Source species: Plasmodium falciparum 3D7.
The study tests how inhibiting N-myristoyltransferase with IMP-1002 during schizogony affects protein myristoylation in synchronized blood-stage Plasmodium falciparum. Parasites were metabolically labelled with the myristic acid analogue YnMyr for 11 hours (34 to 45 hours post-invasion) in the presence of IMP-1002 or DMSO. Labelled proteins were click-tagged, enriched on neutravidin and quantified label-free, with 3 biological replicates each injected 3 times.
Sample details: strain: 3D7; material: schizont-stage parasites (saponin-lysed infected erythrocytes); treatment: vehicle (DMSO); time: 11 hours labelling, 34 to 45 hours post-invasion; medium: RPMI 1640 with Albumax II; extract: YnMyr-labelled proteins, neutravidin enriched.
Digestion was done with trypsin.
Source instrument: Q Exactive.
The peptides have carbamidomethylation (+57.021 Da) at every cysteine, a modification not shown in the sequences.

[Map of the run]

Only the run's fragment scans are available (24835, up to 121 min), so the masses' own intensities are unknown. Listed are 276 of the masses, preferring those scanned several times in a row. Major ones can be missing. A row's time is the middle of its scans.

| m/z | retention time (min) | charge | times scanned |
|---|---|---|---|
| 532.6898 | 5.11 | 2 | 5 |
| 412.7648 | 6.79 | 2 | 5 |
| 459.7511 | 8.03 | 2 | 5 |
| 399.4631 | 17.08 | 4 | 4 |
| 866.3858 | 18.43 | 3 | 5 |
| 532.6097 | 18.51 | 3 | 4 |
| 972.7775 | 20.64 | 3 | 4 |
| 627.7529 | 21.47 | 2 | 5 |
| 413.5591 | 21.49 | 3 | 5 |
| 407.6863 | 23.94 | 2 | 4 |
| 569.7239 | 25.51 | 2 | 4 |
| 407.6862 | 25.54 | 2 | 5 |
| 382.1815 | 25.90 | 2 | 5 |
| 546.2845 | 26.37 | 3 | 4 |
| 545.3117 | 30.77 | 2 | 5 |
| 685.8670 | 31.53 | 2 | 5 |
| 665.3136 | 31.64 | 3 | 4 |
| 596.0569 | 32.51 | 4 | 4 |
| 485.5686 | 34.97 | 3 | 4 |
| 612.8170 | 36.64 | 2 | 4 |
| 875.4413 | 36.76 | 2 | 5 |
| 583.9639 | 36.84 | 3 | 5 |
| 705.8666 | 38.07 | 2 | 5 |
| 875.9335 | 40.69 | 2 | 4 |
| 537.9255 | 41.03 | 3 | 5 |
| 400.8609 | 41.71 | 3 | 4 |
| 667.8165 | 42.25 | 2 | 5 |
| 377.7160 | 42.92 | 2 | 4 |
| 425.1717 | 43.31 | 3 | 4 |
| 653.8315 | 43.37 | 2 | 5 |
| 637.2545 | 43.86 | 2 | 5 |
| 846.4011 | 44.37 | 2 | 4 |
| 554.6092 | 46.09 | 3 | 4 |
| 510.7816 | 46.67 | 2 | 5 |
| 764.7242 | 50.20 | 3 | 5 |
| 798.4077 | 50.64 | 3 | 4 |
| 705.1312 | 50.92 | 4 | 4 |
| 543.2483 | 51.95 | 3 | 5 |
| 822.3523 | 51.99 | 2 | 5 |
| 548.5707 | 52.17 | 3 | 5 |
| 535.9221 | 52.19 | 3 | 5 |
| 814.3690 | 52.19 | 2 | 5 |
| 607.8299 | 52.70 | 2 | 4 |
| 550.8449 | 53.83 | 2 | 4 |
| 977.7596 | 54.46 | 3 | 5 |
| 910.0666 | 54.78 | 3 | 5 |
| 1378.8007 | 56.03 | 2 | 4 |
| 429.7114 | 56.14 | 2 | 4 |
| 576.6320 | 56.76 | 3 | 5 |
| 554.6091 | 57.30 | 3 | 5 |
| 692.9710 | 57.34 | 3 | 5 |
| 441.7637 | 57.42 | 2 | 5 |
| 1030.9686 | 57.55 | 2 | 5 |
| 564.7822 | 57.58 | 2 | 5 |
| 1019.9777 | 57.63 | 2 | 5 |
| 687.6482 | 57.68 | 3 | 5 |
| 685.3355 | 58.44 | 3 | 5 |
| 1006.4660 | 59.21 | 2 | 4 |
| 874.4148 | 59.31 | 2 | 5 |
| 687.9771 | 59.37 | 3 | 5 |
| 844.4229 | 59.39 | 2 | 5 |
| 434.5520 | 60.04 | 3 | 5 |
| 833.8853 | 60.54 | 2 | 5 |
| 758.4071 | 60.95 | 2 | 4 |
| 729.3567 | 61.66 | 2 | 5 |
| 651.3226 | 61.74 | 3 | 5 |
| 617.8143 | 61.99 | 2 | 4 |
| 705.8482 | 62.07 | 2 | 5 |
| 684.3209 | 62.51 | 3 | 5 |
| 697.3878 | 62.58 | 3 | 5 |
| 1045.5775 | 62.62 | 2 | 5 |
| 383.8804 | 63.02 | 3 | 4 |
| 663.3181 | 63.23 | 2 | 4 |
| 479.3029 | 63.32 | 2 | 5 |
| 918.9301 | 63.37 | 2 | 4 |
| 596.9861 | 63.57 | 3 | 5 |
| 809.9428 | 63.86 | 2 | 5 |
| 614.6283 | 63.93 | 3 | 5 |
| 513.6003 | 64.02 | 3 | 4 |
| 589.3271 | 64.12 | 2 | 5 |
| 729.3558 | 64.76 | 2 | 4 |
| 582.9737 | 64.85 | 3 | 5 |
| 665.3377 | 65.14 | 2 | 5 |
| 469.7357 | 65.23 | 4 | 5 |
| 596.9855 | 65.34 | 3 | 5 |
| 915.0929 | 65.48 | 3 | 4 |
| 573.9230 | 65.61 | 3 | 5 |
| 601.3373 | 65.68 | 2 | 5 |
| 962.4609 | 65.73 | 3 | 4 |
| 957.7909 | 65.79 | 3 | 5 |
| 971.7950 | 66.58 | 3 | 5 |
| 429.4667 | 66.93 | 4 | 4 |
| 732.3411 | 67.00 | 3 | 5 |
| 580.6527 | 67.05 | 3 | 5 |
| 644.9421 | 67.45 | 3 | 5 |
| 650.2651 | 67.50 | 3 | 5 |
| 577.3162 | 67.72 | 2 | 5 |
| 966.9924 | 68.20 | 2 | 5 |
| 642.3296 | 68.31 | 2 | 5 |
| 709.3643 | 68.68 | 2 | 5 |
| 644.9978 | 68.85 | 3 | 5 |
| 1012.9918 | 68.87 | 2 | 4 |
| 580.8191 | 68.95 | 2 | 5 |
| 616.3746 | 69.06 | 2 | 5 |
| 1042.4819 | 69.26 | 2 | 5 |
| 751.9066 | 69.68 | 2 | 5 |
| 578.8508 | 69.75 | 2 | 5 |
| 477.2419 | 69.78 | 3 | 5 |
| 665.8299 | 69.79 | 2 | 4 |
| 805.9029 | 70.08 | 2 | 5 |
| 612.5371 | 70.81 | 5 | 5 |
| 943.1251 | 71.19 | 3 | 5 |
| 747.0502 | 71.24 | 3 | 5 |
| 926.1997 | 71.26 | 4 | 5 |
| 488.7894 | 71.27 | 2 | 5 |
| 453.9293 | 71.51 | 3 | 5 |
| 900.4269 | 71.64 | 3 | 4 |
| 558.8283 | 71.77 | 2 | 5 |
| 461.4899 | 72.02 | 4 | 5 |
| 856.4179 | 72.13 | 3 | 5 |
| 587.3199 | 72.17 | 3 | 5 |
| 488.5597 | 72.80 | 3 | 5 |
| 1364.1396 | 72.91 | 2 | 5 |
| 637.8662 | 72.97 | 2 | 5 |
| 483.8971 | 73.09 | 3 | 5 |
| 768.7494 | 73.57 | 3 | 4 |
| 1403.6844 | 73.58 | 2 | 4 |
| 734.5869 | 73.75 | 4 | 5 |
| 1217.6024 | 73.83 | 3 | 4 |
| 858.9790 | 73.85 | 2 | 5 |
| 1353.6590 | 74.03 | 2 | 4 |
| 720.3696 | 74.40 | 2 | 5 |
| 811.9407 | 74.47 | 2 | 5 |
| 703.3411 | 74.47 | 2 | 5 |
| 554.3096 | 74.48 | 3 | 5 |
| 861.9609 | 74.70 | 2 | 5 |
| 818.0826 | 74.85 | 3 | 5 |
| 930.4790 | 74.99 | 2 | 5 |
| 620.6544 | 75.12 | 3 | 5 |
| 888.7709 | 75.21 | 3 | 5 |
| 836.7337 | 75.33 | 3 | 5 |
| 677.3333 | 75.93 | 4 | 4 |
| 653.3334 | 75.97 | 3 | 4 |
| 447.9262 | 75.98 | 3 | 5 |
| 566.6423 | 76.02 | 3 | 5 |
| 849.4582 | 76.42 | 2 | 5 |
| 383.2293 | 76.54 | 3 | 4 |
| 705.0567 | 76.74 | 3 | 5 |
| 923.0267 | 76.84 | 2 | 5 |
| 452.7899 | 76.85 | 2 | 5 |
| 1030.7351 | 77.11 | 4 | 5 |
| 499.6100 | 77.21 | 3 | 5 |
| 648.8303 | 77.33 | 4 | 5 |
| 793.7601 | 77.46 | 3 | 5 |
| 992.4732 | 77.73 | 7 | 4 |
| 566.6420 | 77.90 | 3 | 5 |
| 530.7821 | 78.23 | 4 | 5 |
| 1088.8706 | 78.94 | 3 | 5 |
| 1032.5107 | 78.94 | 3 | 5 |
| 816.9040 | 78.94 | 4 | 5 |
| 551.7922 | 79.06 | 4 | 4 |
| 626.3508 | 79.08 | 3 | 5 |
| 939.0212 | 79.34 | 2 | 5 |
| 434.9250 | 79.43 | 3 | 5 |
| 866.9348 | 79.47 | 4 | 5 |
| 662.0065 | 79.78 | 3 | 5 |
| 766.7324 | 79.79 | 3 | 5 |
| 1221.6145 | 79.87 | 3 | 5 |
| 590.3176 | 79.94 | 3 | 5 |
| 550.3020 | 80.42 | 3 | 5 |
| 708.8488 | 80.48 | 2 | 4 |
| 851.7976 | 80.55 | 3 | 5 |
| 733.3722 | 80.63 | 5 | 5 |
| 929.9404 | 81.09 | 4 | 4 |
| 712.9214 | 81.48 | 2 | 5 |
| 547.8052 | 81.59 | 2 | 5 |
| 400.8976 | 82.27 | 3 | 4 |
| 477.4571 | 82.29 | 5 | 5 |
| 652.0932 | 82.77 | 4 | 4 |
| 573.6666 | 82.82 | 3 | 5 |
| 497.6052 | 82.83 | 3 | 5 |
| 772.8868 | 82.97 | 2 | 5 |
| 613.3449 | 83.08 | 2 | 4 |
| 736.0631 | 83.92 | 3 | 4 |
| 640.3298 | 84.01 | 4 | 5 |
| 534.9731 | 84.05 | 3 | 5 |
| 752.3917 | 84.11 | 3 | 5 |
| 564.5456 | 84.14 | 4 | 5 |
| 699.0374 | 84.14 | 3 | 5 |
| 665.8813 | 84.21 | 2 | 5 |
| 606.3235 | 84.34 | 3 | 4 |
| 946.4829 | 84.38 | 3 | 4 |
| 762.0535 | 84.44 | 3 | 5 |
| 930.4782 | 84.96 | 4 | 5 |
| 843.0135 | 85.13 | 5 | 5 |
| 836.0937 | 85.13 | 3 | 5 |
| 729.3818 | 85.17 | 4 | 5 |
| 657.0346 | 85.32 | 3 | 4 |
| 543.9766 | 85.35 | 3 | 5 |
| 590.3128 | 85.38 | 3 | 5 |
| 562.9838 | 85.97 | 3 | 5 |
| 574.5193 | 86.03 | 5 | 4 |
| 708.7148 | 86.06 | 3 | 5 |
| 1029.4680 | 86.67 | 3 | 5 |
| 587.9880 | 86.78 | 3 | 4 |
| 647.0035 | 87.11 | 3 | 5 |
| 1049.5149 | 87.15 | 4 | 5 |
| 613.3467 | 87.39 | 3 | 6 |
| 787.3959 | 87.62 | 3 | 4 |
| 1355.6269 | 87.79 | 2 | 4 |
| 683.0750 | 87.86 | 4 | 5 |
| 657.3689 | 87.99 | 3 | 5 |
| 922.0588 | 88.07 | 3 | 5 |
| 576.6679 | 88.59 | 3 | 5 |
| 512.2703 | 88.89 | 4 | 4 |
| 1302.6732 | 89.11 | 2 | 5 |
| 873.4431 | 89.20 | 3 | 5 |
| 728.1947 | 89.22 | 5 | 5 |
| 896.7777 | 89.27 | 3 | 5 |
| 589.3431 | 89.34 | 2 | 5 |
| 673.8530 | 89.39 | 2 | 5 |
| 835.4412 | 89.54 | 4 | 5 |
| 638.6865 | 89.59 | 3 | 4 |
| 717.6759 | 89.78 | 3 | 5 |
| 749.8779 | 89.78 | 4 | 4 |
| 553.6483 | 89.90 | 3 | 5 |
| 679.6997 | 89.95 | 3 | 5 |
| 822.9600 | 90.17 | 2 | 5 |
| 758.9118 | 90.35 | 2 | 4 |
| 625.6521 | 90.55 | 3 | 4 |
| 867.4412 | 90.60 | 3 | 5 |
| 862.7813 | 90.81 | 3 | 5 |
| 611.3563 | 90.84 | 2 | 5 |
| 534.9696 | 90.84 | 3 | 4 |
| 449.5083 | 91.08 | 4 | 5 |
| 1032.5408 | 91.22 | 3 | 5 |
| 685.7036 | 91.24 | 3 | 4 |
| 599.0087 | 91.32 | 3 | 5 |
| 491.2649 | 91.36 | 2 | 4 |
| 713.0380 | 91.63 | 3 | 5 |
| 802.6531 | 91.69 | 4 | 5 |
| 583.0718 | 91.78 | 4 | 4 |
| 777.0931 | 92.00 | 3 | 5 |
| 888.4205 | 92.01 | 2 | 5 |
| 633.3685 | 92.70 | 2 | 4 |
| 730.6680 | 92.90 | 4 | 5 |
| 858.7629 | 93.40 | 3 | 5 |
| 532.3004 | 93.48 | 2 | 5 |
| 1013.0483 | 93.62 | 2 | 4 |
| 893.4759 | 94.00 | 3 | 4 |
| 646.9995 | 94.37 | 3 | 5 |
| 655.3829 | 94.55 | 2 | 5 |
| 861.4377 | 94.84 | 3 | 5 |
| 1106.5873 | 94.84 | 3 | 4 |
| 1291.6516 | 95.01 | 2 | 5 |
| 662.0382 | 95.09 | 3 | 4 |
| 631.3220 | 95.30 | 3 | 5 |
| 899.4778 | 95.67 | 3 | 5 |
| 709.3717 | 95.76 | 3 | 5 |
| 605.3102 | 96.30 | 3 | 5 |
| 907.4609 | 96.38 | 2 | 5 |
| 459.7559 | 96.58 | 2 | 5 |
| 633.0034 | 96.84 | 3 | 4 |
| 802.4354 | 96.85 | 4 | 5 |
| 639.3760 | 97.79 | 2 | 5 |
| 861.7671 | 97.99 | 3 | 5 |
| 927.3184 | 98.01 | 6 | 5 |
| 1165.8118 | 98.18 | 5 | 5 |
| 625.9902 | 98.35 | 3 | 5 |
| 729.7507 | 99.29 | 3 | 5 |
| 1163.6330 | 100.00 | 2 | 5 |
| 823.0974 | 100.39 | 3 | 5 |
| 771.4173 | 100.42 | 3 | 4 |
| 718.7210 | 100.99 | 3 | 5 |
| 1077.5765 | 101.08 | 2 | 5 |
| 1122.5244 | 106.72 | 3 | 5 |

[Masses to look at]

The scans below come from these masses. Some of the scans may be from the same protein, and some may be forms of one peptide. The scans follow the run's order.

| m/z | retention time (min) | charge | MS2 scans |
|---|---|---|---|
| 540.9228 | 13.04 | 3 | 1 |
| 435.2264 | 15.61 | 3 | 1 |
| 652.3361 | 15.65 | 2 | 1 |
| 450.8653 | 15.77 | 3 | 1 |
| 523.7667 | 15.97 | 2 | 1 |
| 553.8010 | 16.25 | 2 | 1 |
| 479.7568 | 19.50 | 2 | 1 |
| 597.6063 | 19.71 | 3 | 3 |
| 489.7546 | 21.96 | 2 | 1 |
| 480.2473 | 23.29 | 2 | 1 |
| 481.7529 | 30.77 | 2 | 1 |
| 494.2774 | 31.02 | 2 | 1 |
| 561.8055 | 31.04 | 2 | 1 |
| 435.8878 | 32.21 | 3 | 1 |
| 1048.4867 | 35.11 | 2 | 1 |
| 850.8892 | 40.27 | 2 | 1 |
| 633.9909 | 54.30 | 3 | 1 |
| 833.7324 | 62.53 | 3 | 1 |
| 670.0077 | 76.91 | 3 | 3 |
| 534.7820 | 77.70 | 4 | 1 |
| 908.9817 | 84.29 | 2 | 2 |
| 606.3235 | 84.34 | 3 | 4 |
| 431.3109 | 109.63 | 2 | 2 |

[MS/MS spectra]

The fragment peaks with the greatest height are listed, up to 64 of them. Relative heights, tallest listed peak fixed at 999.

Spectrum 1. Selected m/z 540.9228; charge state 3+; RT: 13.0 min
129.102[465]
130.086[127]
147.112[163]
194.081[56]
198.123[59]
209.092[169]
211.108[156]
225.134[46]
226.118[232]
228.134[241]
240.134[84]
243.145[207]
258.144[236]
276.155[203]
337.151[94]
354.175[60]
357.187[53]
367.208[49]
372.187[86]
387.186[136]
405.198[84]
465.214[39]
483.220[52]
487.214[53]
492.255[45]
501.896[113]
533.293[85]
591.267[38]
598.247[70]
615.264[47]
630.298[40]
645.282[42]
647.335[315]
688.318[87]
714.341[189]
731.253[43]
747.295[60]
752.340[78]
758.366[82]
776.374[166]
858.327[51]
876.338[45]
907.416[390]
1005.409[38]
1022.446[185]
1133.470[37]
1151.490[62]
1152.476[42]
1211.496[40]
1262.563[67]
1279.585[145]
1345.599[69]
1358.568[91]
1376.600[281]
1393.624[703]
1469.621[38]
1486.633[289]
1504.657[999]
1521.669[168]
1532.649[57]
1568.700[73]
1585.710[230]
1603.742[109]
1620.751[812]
Annotation:
y1 +K	147.112
y2 +E	276.155
y3 +E	405.198
y4 +K	533.293
y5 +N	647.335
y6 +E	776.374
y7 +M	907.416
y8 +D	1022.446
y9 +E	1151.490
y10 +K	1279.585
y11 +N	1393.624
y11+++	465.214
y12 +Q	1521.669
b2 +VQ	228.134
b6	714.341
b11	1345.599
y1-H2O	129.102
y1-NH3	130.086
y2-H2O	258.144
y3-H2O	387.186
y6-H2O	758.366
y8-NH3	1005.409
y9-H2O	1133.470
y10-NH3	1262.563
y11-NH3	1376.600
y12-NH3	1504.657
y12-H2O++	752.340
b2-NH3	211.108
prec	1620.751
NK internal	243.145
NKE-H2O internal	354.175
NKE internal	372.187
NKED internal	487.214
Plausible peptides: {"VQNKEDMENKEEK": "99%"}
Protein: Rhoptry-associated membrane antigen (PF3D7_0707300, C0H4M0)

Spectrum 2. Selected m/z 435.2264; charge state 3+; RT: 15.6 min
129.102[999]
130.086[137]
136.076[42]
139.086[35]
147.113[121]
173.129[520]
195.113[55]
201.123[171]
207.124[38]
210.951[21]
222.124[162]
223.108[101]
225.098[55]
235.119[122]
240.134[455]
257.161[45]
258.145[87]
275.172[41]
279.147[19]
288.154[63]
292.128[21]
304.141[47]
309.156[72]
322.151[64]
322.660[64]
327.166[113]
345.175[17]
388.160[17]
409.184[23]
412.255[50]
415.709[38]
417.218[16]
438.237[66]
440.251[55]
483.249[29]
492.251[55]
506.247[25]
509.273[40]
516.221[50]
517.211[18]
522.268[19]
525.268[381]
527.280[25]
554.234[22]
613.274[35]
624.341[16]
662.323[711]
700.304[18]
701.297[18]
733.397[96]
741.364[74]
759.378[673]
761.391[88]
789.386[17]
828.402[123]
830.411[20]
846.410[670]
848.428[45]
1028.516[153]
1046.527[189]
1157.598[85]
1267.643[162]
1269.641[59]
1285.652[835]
Annotation:
y1 +K	147.113
y2 +Q	275.172
y3 +Y	438.237
y4 +S	525.268
y5 +H	662.323
y6 +P	759.378
y7 +S	846.410
y9 +SI	1046.527
b2 +EK	258.145
b3 +S	345.175
y1-H2O	129.102
y1-NH3	130.086
y2-H2O	257.161
y5-H2O++	322.660
y6-H2O	741.364
y7-H2O	828.402
y9-H2O	1028.516
y10-NH3	1157.598
b2-H2O	240.134
b3-H2O	327.166
b4-H2O	440.251
b5-H2O	527.280
b6-H2O	624.341
b7-H2O	761.391
b8-H2O	848.428
b9-H2O++	506.247
SI-CO internal	173.129
SI internal	201.123
PH-CO internal	207.124
HS internal	225.098
PH internal	235.119
SIS internal	288.154
YQ internal	292.128
SPH-H2O internal	304.141
SPH internal	322.151
HSY internal	388.160
SPHS internal	409.184
HSYQ internal	516.221
PHSYQ internal	613.274
imm. Y	136.076
Plausible peptides: {"EKSISPHSYQK": "99%"}
Protein: Rhoptry-associated membrane antigen (PF3D7_0707300, C0H4M0)

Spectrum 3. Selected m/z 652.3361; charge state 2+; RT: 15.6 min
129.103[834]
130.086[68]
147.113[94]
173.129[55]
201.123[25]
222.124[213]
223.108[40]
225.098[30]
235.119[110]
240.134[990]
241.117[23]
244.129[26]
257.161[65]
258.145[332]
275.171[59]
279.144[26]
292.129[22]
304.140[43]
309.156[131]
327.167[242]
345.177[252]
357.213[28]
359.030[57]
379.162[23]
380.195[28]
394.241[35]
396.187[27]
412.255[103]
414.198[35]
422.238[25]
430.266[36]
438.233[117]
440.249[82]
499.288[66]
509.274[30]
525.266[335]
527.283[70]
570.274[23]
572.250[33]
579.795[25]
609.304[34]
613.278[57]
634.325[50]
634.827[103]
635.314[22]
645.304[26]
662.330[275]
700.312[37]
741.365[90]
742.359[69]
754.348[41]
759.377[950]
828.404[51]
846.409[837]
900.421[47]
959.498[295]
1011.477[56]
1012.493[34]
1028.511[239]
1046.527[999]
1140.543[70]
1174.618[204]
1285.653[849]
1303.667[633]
The same neutral mass as scan 2, in a different charge state and at about the same time. The peaks in common include scan 2's y1, y2, y3, y4, y5, y6, y7 and y9.
Annotation:
y1 +K	147.113
y2 +Q	275.171
y3 +Y	438.233
y4 +S	525.266
y5 +H	662.330
y6 +P	759.377
y6++	380.195
y7 +S	846.409
y8 +I	959.498
y9 +S	1046.527
y10 +K	1174.618
b2 +EK	258.145
b3 +S	345.177
y1-H2O	129.103
y1-NH3	130.086
y2-H2O	257.161
y5-NH3	645.304
y6-H2O	741.365
y6-NH3	742.359
y7-H2O	828.404
y9-H2O	1028.511
b2-H2O	240.134
b2-NH3	241.117
b3-H2O	327.167
b4-H2O	440.249
b5-H2O	527.283
b10-NH3	1140.543
b10-H2O++	570.274
prec	1303.667
SI-CO internal	173.129
SI internal	201.123
HS internal	225.098
PH internal	235.119
YQ internal	292.129
SYQ internal	379.162
Plausible peptides: {"EKSISPHSYQK": "99%"}
Protein: Rhoptry-associated membrane antigen (PF3D7_0707300, C0H4M0)

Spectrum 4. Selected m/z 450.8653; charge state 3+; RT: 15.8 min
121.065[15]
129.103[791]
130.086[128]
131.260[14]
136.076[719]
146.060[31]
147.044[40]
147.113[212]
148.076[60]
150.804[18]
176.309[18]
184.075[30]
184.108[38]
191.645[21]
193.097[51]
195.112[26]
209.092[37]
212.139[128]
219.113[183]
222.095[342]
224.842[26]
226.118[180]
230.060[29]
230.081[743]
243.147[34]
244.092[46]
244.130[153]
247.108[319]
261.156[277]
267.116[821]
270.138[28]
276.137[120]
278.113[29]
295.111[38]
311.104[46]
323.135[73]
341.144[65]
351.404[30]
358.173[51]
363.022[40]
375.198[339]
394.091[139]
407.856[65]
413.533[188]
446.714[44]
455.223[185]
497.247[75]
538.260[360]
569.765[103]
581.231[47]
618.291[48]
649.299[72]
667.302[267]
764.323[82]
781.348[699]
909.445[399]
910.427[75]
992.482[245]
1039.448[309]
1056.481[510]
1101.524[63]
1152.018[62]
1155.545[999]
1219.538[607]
Annotation:
y1 +K	147.113
y2 +N	261.156
y3 +N	375.198
y4 +Y	538.260
y5 +E	667.302
y6 +N	781.348
y7 +K	909.445
y7++	455.223
y8 +M[+15.9949]	1056.481
y9 +Y	1219.538
b2 +MY	295.111
y1-H2O	129.103
y1-NH3	130.086
y2-H2O	243.147
y2-NH3	244.130
y3-NH3	358.173
y5-H2O	649.299
y6-NH3	764.323
y7-NH3++	446.714
y8-CH4SO	992.482
y8-NH3	1039.448
y9-CH4SO	1155.545
a2	267.116
NE internal	244.092
M[+15.9949]K internal	276.137
YN internal	278.113
YM[+15.9949] internal	311.104
imm. Y	136.076
Plausible peptides: {"MYM[+15.9949]KNEYNNK": "60%", "M[+15.9949]YMKNEYNNK": "40%"}
The doubt is over which residue is modified.
Protein: Rhoptry-associated membrane antigen (PF3D7_0707300, C0H4M0)

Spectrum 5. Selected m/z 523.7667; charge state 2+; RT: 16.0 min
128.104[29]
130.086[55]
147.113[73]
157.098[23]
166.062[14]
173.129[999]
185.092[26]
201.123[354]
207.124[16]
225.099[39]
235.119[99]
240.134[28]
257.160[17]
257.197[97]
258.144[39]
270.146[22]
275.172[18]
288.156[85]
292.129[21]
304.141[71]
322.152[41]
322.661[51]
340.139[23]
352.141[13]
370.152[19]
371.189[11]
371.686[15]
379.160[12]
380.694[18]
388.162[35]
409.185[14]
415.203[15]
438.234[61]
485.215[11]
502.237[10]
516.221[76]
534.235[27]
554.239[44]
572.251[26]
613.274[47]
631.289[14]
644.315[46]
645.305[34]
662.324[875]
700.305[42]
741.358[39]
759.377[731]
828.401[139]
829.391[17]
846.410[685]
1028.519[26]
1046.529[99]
Compared with scan 2, this peptide measures about 257.14 Da lighter. Recurring here: that scan's y1, y2, y3, y5, y6 and y7.
Annotation:
y1 +K	147.113
y2 +Q	275.172
y3 +Y	438.234
y5 +HS	662.324
y6 +P	759.377
y7 +S	846.410
b2 +SI	201.123
b3 +S	288.156
y1-NH3	130.086
y2-H2O	257.160
y2-NH3	258.144
y5-H2O	644.315
y5-NH3	645.305
y5-H2O++	322.661
y6-H2O++	371.189
y7-H2O	828.401
y7-NH3	829.391
b3-H2O	270.146
a2	173.129
prec	1046.529
SP-CO internal	157.098
SP internal	185.092
PH-CO internal	207.124
HS internal	225.099
PH internal	235.119
YQ internal	292.129
SPH-H2O internal	304.141
SPH internal	322.152
HSY-H2O internal	370.152
SYQ internal	379.160
HSY internal	388.162
SPHS internal	409.185
PHSY internal	485.215
HSYQ internal	516.221
PHSYQ internal	613.274
Plausible peptides: {"SISPHSYQK": "99%"}
Protein: Rhoptry-associated membrane antigen (PF3D7_0707300, C0H4M0)

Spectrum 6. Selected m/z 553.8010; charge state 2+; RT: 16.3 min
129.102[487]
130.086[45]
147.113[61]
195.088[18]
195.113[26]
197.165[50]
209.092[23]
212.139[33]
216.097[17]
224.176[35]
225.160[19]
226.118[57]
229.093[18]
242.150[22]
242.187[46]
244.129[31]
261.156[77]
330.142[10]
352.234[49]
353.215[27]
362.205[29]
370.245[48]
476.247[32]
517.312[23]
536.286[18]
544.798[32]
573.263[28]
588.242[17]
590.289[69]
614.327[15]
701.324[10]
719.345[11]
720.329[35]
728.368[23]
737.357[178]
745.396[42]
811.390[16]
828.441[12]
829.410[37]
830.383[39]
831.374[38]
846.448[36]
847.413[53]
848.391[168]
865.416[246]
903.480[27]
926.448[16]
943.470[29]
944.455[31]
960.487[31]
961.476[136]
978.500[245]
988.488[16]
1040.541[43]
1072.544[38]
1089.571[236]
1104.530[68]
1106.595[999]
Annotation:
y1 +K	147.113
y2 +N	261.156
y3 +T	362.205
y4 +N	476.247
y5 +N	590.289
y6 +F	737.357
y7 +Q	865.416
y8 +L	978.500
b2 +KL	242.187
b3 +Q	370.245
b4 +F	517.312
b6 +NN	745.396
b7 +T	846.448
b8 +N	960.487
y1-H2O	129.102
y1-NH3	130.086
y2-NH3	244.129
y5-NH3	573.263
y6-H2O	719.345
y6-NH3	720.329
y7-H2O	847.413
y7-NH3	848.391
y8-NH3	961.476
b2-H2O	224.176
b2-NH3	225.160
b3-H2O	352.234
b3-NH3	353.215
b5-NH3	614.327
b6-NH3	728.368
b7-H2O	828.441
b8-NH3	943.470
prec-H2O++	544.798
prec	1106.595
NT internal	216.097
NN internal	229.093
LQ internal	242.150
NNT internal	330.142
Plausible peptides: {"KLQFNNTNK": "99%"}
Protein: Rhoptry-associated membrane antigen (PF3D7_0707300, C0H4M0)

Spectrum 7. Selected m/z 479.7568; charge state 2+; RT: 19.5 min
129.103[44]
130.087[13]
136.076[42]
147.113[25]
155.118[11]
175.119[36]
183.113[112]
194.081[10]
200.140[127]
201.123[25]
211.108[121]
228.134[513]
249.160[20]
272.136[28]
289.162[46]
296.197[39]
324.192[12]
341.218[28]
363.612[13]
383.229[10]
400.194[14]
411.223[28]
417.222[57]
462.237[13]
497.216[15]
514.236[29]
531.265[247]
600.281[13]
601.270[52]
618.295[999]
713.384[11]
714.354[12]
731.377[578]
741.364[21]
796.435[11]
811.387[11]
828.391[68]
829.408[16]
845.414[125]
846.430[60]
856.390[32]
Annotation:
y1 +R	175.119
y2 +N	289.162
y3 +Q	417.222
y4 +N	531.265
y5 +S	618.295
y6 +I	731.377
y7 +N	845.414
b2 +LN	228.134
b3 +I	341.218
y2-NH3	272.136
y3-NH3	400.194
y4-NH3	514.236
y5-H2O	600.281
y5-NH3	601.270
y6-NH3	714.354
y7-NH3	828.391
b2-NH3	211.108
b3-NH3	324.192
b4-NH3	411.223
a2	200.140
IS-H2O internal	183.113
IS internal	201.123
Plausible peptides: {"LNISNQNR": "99%"}
Protein: Large ribosomal subunit protein uL22 (PF3D7_1351400, Q8IDI5)

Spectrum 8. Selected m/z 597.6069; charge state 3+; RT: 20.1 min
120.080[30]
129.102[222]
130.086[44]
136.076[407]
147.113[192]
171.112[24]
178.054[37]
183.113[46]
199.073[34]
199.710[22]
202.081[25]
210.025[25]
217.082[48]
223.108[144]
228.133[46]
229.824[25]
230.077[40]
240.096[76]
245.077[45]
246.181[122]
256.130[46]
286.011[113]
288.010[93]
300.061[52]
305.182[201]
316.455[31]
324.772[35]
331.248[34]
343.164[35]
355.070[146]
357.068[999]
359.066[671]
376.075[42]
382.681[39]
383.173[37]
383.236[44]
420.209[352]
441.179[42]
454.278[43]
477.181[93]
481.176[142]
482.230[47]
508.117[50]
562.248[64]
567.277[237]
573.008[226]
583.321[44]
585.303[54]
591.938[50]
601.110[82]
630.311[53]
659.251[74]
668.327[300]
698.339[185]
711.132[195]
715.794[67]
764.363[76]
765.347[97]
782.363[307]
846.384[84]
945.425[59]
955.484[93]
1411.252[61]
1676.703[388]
Annotation:
y1 +K	147.113
y3 +GT	305.182
y4 +N[+0.9840]	420.209
y5 +F	567.277
y6 +T	668.327
y7 +N	782.363
y8 +Y	945.425
b2++ +KK	129.102
b5 +EED	630.311
b7 +ES	846.384
b9++ +YN	562.248
y1-NH3	130.086
y7-H2O	764.363
y7-NH3	765.347
y7-H2O++	382.681
y7-NH3++	383.173
prec-NH3+++	591.938
imm. F	120.080
imm. Y	136.076
Plausible peptides: {"KKEEDESYNTFN[+0.9840]GTK": "99%"}
Protein: Rhoptry-associated membrane antigen (PF3D7_0707300, C0H4M0)

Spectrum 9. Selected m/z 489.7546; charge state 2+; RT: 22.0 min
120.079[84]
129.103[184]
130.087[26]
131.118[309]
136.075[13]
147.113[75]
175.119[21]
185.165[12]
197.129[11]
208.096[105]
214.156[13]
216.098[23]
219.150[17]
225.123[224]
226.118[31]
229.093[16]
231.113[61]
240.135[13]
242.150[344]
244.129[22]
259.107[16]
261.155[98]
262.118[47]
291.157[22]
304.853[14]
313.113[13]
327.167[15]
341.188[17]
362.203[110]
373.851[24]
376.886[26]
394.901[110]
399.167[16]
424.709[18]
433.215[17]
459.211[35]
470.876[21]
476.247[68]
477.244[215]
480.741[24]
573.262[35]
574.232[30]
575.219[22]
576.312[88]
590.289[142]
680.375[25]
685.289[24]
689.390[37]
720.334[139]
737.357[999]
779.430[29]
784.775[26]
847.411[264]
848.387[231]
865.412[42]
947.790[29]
Against scan 6, this peptide measures about 128.09 Da lighter. Recurring here: scan 6's y1, y2, y3, y4, y5, y6 and y7. Moved by the same mass: that scan's b3 to 242.150 (b2 here).
Annotation:
y1 +K	147.113
y2 +N	261.155
y3 +T	362.203
y4 +N	476.247
y5 +N	590.289
y6 +F	737.357
y7 +Q	865.412
y7++	433.215
b2 +LQ	242.150
y1-H2O	129.103
y1-NH3	130.087
y2-NH3	244.129
y5-NH3	573.262
y6-NH3	720.334
y7-H2O	847.411
y7-NH3	848.387
b2-NH3	225.123
a2	214.156
NT internal	216.098
NN internal	229.093
FN internal	262.118
imm. F	120.079
Plausible peptides: {"LQFNNTNK": "99%"}
Protein: Rhoptry-associated membrane antigen (PF3D7_0707300, C0H4M0)

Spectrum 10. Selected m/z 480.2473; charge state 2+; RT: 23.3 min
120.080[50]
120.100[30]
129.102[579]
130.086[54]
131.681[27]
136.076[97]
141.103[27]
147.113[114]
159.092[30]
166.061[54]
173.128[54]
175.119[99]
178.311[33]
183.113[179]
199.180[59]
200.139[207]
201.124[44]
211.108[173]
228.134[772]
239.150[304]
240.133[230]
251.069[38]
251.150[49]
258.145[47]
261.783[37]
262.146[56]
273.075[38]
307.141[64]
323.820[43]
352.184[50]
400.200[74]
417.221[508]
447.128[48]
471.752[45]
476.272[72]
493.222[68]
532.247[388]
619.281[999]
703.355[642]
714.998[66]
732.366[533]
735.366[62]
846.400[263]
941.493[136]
Against scan 7, this peptide measures about 0.98 Da heavier. Shared peaks include scan 7's b2, y1 and y3. Moved by the same mass: scan 7's y4 to 532.247, y5 to 619.281, y6 to 732.366, y7 to 846.400.
Annotation:
y1 +R	175.119
y3 +QN	417.221
y4 +N[+0.9840]	532.247
y5 +S	619.281
y6 +I	732.366
y7 +N	846.400
b2 +LN	228.134
y3-NH3	400.200
b2-NH3	211.108
a2	200.139
IS-CO internal	173.128
IS-H2O internal	183.113
IS internal	201.124
Plausible peptides: {"LNISN[+0.9840]QNR": "98%"}
Protein: Large ribosomal subunit protein uL22 (PF3D7_1351400, Q8IDI5)

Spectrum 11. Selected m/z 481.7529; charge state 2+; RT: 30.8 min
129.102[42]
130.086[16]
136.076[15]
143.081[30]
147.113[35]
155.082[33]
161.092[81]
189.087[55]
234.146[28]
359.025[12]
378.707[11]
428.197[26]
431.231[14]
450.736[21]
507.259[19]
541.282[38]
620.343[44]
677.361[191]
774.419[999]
Annotation:
y1 +K	147.113
y2 +S	234.146
y4 +CL	507.259
y5 +L	620.343
y6 +G	677.361
y7 +P	774.419
y8++ +S	431.231
b2 +TS	189.087
y1-H2O	129.102
y1-NH3	130.086
y7-H2O++	378.707
a2	161.092
PG internal	155.082
PGLC internal	428.197
PGLCL internal	541.282
Plausible peptides: {"TSPGLCLSK": "99%"}
Protein: Serine-repeat antigen protein 5 (SERA5, Q9TY95)

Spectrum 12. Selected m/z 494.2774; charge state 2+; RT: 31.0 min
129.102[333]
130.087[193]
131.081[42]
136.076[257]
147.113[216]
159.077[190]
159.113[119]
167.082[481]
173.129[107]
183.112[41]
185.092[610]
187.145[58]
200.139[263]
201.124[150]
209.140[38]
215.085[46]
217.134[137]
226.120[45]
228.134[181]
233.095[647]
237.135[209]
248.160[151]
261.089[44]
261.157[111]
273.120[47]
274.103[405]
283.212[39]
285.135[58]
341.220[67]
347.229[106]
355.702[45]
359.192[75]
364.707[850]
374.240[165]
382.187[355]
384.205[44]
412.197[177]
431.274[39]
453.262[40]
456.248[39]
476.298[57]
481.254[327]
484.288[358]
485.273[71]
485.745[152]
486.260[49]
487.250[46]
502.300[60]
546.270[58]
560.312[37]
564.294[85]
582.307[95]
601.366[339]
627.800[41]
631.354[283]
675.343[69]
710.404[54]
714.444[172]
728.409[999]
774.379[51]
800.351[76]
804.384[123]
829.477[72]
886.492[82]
Annotation:
y1 +K	147.113
y2 +N	261.157
y3 +I	374.240
y4 +Q	502.300
y5 +V	601.366
y6 +I	714.444
y7 +D	829.477
y8 +G	886.492
b2 +TG	159.077
b3 +D	274.103
b5 +IV	486.260
y1-H2O	129.102
y1-NH3	130.087
y4-H2O	484.288
a2	131.081
prec-H2O++	485.273
Plausible peptides: {"TGDIVQINK": "99%"}
Protein: Acyl-CoA synthetase (PF3D7_0215000, O96230)
Apparently also in the isolation window: NLYSTVEDEQRK (3+), giving b2 228.134, y3 431.274, y4 560.312, y5 675.343, y6 804.384

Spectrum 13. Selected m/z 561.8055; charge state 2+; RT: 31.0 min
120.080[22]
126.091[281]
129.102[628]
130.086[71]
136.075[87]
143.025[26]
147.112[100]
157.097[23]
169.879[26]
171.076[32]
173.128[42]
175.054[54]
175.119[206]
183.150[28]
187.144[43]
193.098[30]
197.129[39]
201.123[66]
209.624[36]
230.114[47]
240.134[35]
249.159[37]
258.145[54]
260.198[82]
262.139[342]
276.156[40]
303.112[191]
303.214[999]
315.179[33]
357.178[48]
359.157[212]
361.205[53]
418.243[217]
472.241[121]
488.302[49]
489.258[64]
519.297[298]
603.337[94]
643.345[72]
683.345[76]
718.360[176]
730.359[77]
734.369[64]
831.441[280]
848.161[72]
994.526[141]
Annotation:
y1 +K	147.112
y2 +E	276.156
y4 +VI	488.302
y5 +D	603.337
y6 +N[+0.9840]	718.360
y7 +L	831.441
y8 +Y	994.526
b6	734.369
y1-H2O	129.102
y1-NH3	130.086
y2-H2O	258.145
imm. Y	136.075
Plausible peptides: {"KYLN[+0.9840]DVIEK": "99%"}
Protein: Large ribosomal subunit protein uL22 (PF3D7_1351400, Q8IDI5)

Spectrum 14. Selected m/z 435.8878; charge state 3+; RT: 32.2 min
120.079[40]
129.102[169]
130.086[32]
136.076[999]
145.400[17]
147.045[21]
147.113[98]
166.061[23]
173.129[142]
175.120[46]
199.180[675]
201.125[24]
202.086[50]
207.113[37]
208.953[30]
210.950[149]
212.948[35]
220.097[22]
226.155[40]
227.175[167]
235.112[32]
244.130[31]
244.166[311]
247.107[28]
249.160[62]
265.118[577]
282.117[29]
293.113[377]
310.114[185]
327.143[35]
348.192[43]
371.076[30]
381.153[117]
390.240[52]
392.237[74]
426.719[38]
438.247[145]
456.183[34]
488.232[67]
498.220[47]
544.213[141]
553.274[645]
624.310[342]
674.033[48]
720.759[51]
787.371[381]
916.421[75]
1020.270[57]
Annotation:
y1 +K	147.113
y2 +P	244.166
y4 +GH	438.247
y5 +N[+0.9840]	553.274
y6 +A	624.310
y7 +Y	787.371
y8 +E	916.421
b2 +LI	227.175
b3 +Y	390.240
y1-H2O	129.102
y1-NH3	130.086
y2-H2O	226.155
a2	199.180
YE-CO internal	265.118
YE internal	293.113
N[+0.9840]GH internal	310.114
AN[+0.9840]GH internal	381.153
imm. Y	136.076
Plausible peptides: {"LIYEYAN[+0.9840]GHPK": "99%"}
Protein: Acyl-CoA synthetase (PF3D7_0215000, O96230)

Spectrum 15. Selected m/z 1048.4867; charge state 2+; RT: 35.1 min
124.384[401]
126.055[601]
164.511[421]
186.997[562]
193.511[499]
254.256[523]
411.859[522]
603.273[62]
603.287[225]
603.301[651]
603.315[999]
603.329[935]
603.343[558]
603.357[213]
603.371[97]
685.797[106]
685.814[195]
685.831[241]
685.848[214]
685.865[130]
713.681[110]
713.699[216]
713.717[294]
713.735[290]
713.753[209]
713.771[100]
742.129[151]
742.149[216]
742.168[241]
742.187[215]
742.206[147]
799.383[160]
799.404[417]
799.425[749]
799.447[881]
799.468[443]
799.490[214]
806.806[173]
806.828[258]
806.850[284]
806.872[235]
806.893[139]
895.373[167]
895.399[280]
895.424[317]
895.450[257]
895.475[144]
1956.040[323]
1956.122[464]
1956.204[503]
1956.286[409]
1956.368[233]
Annotation: none
Plausible peptides: no peptide assigned

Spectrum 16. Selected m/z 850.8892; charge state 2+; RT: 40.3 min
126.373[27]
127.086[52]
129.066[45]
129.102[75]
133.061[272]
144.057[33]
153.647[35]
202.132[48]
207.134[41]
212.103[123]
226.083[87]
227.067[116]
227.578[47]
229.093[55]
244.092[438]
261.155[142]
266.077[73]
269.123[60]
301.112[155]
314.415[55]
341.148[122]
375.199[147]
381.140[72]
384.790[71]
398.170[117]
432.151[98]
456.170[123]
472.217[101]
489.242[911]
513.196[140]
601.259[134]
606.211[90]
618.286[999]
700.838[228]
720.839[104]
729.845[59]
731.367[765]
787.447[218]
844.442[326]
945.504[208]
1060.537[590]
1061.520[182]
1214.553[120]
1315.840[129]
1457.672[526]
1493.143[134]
Annotation:
y2 +NK	261.155
y3 +N	375.199
y4 +N	489.242
y5 +E	618.286
y6 +L	731.367
y7 +L	844.442
y8 +T	945.504
y9 +D	1060.537
y12++ +PNE	700.838
y13 +G	1457.672
b2 +DQ	244.092
b3 +G	301.112
b4 +P	398.170
y1-H2O	129.102
y4-NH3	472.217
y5-NH3	601.259
y13-NH3++	720.839
b2-H2O	226.083
b2-NH3	227.067
b4-NH3	381.140
PN internal	212.103
NN internal	229.093
GPN internal	269.123
PNE internal	341.148
PNED internal	456.170
Plausible peptides: {"DQGPNEDTLLENNNK": "99%"}
Protein: Rhoptry-associated membrane antigen (PF3D7_0707300, C0H4M0)

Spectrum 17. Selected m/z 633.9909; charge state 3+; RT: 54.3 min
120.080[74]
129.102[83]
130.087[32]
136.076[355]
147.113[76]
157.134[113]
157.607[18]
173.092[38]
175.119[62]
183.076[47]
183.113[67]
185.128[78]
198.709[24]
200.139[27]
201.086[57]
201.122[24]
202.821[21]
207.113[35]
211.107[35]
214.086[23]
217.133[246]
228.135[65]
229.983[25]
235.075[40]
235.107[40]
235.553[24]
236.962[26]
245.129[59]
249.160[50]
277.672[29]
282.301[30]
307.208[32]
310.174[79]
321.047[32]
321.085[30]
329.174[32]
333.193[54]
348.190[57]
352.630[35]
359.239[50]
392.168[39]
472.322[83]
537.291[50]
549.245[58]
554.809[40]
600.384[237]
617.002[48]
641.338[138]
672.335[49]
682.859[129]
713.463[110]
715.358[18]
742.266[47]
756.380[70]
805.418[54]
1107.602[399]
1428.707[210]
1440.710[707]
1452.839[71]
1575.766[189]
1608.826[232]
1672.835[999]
Annotation:
y1 +R	175.119
y3 +IA	359.239
y4 +I	472.322
y5 +Q	600.384
y6 +I	713.463
y9 +PCH	1107.602
y11++ +SS	641.338
y12 +M[+15.9949]	1428.707
y13 +F	1575.766
y14 +P	1672.835
b2 +IN	228.135
y14-CH4SO	1608.826
b2-NH3	211.107
a2	200.139
IA-CO internal	157.134
IA internal	185.128
PF-CO internal	217.133
M[+15.9949]S internal	235.075
PF internal	245.129
imm. F	120.080
Plausible peptides: {"INPFM[+15.9949]SSPCHIQIIAR": "99%"}
Protein: Large ribosomal subunit protein uL22 (PF3D7_1351400, Q8IDI5)

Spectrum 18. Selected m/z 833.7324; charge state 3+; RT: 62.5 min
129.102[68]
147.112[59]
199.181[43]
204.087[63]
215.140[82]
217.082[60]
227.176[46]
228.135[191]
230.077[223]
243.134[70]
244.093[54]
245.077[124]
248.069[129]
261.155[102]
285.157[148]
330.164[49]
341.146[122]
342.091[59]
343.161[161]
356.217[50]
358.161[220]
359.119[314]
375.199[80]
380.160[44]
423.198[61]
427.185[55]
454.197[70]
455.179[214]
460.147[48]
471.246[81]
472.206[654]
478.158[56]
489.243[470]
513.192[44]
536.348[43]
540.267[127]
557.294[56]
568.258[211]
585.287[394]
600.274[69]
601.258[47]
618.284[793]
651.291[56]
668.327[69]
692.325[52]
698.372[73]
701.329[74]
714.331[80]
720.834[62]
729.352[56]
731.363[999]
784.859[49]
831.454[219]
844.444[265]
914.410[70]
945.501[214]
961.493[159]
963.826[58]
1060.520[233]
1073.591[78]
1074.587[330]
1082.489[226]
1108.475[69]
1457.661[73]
Relative to scan 16, this peptide measures about 798.41 Da heavier. The peaks in common include that scan's y2, y3, y4, y5, y6, y7, y8 and y9.
Annotation:
y1 +K	147.112
y2 +N	261.155
y3 +N	375.199
y4 +N	489.243
y5 +E	618.284
y6 +L	731.363
y7 +L	844.444
y8 +T	945.501
y9 +D	1060.520
y13++	729.352
b2 +IN	228.135
b3 +D	343.161
b4 +E	472.206
b5 +L	585.287
b6 +L	698.372
y1-H2O	129.102
y5-H2O	600.274
y5-NH3	601.258
y6-NH3	714.331
y12-NH3++	692.325
y13-NH3++	720.834
y14-NH3++	784.859
b4-H2O	454.197
b4-NH3	455.179
b5-NH3	568.258
b10-NH3	1082.489
a5	557.294
LL-CO internal	199.181
LT internal	215.140
TD internal	217.082
LL internal	227.176
ND internal	230.077
EL internal	243.134
DQ internal	244.093
DE internal	245.077
LTD internal	330.164
PNE internal	341.146
ELL internal	356.217
DEL internal	358.161
NDE internal	359.119
DELL internal	471.246
Plausible peptides: {"INDELLTDQGPNEDTLLENNNK": "99%"}
Protein: Rhoptry-associated membrane antigen (PF3D7_0707300, C0H4M0)

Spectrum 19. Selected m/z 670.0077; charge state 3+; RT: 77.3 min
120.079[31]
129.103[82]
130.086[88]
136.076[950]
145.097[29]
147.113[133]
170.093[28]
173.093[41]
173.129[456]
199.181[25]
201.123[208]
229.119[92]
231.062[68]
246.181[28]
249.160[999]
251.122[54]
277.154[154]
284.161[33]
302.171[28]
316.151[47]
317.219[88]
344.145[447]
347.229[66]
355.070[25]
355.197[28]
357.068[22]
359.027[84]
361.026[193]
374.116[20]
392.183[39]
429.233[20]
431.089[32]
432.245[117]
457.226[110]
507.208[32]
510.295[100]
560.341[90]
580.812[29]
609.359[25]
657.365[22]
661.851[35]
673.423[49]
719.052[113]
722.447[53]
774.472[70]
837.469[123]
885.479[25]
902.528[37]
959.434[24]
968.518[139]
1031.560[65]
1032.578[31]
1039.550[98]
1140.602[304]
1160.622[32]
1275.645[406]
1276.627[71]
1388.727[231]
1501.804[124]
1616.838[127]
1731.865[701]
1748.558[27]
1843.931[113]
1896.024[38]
Annotation:
y1 +K	147.113
y2 +V	246.181
y3 +A	317.219
y4 +D	432.245
y5 +K	560.341
y6 +I	673.423
y7 +T	774.472
y8 +Q	902.528
y10 +EE	1160.622
y10++	580.812
y11 +D	1275.645
y12 +I	1388.727
y13 +L	1501.804
y14 +D	1616.838
y15 +D	1731.865
b2 +YL	277.154
b3 +D	392.183
b4 +D	507.208
y1-H2O	129.103
y1-NH3	130.086
b8-H2O	959.434
a2	249.160
LD internal	229.119
DD internal	231.062
LDD internal	344.145
LDDL internal	457.226
imm. Y	136.076
Plausible peptides: {"YLDDLIDEEQTIKDAVK": "99%"}
Protein: Rhoptry-associated membrane antigen (PF3D7_0707300, C0H4M0)
Apparently also in the isolation window: TVTAMDIVYSLK (2+), giving b2 201.123, b3 302.171, y3 347.229, y4 510.295, y5 609.359, y6 722.447, y7 837.469, y8 968.518, y9 1039.550, y10 1140.602

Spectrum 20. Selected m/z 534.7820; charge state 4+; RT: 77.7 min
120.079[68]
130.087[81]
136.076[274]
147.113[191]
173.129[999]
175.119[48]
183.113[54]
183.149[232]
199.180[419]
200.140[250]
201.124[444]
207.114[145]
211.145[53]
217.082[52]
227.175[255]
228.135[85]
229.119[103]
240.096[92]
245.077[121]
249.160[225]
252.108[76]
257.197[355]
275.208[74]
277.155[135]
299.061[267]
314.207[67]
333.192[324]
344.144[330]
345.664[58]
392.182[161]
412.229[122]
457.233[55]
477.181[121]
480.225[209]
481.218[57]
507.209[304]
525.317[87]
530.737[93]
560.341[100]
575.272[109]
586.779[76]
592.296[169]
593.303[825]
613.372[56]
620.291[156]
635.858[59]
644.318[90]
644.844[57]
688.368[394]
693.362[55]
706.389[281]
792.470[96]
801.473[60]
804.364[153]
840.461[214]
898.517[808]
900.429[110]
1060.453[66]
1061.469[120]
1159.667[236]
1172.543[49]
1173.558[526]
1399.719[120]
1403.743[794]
Relative to scan 19, this peptide measures about 128.10 Da heavier. The peaks in common include scan 19's b2, b3, b4 and y1. Moved by the same mass: that scan's y4 to 560.341 (y5 here), y11 to 1403.743 (y12 here).
Annotation:
y1 +K	147.113
y2 +K	275.208
y5 +DAV	560.341
y10	1159.667
y12 +DE	1403.743
b2 +YL	277.155
b3 +D	392.182
b4 +D	507.209
b5 +L	620.291
y1-NH3	130.087
y2-H2O	257.197
y11-H2O++	635.858
y12-H2O++	693.362
a2	249.160
a5	592.296
LDD internal	344.144
imm. Y	136.076
Plausible peptides: {"YLDDLIDEEQTIKDAVKK": "99%"}
Protein: Rhoptry-associated membrane antigen (PF3D7_0707300, C0H4M0)

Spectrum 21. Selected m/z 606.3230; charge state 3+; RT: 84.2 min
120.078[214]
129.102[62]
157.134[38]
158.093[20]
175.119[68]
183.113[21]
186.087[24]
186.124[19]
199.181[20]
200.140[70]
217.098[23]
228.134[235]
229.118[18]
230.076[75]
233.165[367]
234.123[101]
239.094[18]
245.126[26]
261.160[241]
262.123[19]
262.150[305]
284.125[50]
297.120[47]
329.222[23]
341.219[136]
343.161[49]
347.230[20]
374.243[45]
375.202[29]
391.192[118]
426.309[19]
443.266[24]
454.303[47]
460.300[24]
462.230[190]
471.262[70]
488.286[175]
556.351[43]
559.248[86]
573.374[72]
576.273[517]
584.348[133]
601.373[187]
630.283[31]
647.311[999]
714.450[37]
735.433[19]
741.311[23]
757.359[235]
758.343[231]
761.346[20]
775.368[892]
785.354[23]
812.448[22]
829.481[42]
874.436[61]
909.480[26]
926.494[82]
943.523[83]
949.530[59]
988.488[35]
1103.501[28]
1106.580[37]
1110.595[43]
Annotation:
y1 +R	175.119
y2 +S	262.150
y3 +E	391.192
y4 +A	462.230
y5 +N	576.273
y6 +A	647.311
y7 +Q	775.368
y8 +V	874.436
y9 +N	988.488
y10 +D	1103.501
b2 +FL	261.160
b3 +L	374.243
b4 +N	488.286
b5 +I	601.373
b6 +L	714.450
b7 +D	829.481
b8 +N	943.523
y1-NH3	158.093
y2-NH3	245.126
y5-NH3	559.248
y6-NH3	630.283
y7-H2O	757.359
y7-NH3	758.343
b4-NH3	471.262
b5-NH3	584.348
b7-NH3	812.448
b8-NH3	926.494
a2	233.165
a5	573.374
AN internal	186.087
LN-CO internal	200.140
LN internal	228.134
LD internal	229.118
DN internal	230.076
LLN internal	341.219
LDN internal	343.161
LLNI internal	454.303
Plausible peptides: {"FLLNILDNVQANAESR": "99%"}
Protein: Large ribosomal subunit protein uL22 (PF3D7_1351400, Q8IDI5)

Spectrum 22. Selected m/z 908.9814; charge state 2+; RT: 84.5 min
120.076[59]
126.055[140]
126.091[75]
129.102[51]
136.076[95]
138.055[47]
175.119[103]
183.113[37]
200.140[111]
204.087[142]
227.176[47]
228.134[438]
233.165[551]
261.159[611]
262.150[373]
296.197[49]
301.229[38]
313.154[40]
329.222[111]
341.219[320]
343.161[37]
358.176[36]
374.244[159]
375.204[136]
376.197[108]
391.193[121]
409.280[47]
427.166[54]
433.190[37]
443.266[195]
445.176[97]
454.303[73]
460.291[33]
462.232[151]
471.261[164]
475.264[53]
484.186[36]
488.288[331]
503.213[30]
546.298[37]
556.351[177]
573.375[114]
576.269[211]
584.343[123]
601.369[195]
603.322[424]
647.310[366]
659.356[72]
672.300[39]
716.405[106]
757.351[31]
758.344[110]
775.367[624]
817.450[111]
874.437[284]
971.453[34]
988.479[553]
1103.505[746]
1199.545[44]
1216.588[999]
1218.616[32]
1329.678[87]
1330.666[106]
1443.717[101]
The same neutral mass as scan 21, in a different charge state and at about the same time. The peaks in common include scan 21's y3, y4, y5, y6, y7, y8, y9 and y10.
Annotation:
y1 +R	175.119
y2 +S	262.150
y3 +E	391.193
y4 +A	462.232
y5 +N	576.269
y6 +A	647.310
y7 +Q	775.367
y8 +V	874.437
y9 +N	988.479
y10 +D	1103.505
y11 +L	1216.588
y12 +I	1329.678
y13 +N	1443.717
b2 +FL	261.159
b3 +L	374.244
b4 +N	488.288
b5 +I	601.369
y7-H2O	757.351
y7-NH3	758.344
y9-NH3	971.453
b4-NH3	471.261
b5-NH3	584.343
a2	233.165
a4	460.291
a5	573.375
LN-CO internal	200.140
LL internal	227.176
LN internal	228.134
LLN internal	341.219
LDN internal	343.161
LLNI internal	454.303
Plausible peptides: {"FLLNILDNVQANAESR": "99%"}
Protein: Large ribosomal subunit protein uL22 (PF3D7_1351400, Q8IDI5)

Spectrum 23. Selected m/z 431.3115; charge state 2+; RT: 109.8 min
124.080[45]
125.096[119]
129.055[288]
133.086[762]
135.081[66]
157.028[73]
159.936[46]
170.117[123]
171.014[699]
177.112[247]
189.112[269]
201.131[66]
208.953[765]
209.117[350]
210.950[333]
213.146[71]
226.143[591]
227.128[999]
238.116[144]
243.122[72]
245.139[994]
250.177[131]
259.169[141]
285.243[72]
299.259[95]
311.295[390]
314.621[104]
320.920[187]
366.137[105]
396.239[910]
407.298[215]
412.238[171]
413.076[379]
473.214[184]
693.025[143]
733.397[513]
Annotation: none
Plausible peptides: no confident match

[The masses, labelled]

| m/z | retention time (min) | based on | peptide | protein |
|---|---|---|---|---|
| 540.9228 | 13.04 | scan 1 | VQNKEDMENKEEK | Rhoptry-associated membrane antigen (C0H4M0) |
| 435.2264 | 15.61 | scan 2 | EKSISPHSYQK | Rhoptry-associated membrane antigen (C0H4M0) |
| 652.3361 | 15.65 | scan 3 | EKSISPHSYQK | Rhoptry-associated membrane antigen (C0H4M0) |
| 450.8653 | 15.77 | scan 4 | MYM[+15.9949]KNEYNNK (site uncertain) | Rhoptry-associated membrane antigen (C0H4M0) |
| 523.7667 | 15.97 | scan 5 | SISPHSYQK | Rhoptry-associated membrane antigen (C0H4M0) |
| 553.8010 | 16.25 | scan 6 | KLQFNNTNK | Rhoptry-associated membrane antigen (C0H4M0) |
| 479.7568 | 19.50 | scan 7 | LNISNQNR | Large ribosomal subunit protein uL22 (Q8IDI5) |
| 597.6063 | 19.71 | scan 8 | KKEEDESYNTFN[+0.9840]GTK | Rhoptry-associated membrane antigen (C0H4M0) |
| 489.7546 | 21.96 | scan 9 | LQFNNTNK | Rhoptry-associated membrane antigen (C0H4M0) |
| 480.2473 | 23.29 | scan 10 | LNISN[+0.9840]QNR | Large ribosomal subunit protein uL22 (Q8IDI5) |
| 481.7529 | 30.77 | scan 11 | TSPGLCLSK | SERA5 |
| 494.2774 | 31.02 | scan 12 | TGDIVQINK | Acyl-CoA synthetase (O96230) |
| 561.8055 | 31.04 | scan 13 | KYLN[+0.9840]DVIEK | Large ribosomal subunit protein uL22 (Q8IDI5) |
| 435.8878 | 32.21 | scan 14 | LIYEYAN[+0.9840]GHPK | Acyl-CoA synthetase (O96230) |
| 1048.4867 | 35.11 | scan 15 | unknown | - |
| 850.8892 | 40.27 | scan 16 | DQGPNEDTLLENNNK | Rhoptry-associated membrane antigen (C0H4M0) |
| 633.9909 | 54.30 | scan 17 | INPFM[+15.9949]SSPCHIQIIAR | Large ribosomal subunit protein uL22 (Q8IDI5) |
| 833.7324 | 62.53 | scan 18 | INDELLTDQGPNEDTLLENNNK | Rhoptry-associated membrane antigen (C0H4M0) |
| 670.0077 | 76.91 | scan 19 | YLDDLIDEEQTIKDAVK | Rhoptry-associated membrane antigen (C0H4M0) |
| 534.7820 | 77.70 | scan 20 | YLDDLIDEEQTIKDAVKK | Rhoptry-associated membrane antigen (C0H4M0) |
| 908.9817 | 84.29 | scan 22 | FLLNILDNVQANAESR | Large ribosomal subunit protein uL22 (Q8IDI5) |
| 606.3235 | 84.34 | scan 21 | FLLNILDNVQANAESR | Large ribosomal subunit protein uL22 (Q8IDI5) |
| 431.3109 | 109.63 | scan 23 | unknown | - |

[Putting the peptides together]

- Scans 1, 2, 3, 4, 5, 6, 8, 9, 16, 18, 19 and 20: 11 peptides of Rhoptry-associated membrane antigen (PF3D7_0707300, C0H4M0). These scans cover residues 386-400, 589-606, 667-675, 679-688, 735-756, 769-779 and 784-796 of its 861 residues.
- Scans 7, 10, 13, 17, 21 and 22: 4 peptides of Large ribosomal subunit protein uL22 (PF3D7_1351400, Q8IDI5). These scans cover residues 46-54, 90-105, 136-151 and 183-190 of its 203 residues.
- Scans 12 and 14: 2 peptides of Acyl-CoA synthetase (PF3D7_0215000, O96230). These scans cover residues 78-88 and 713-721 of its 885 residues.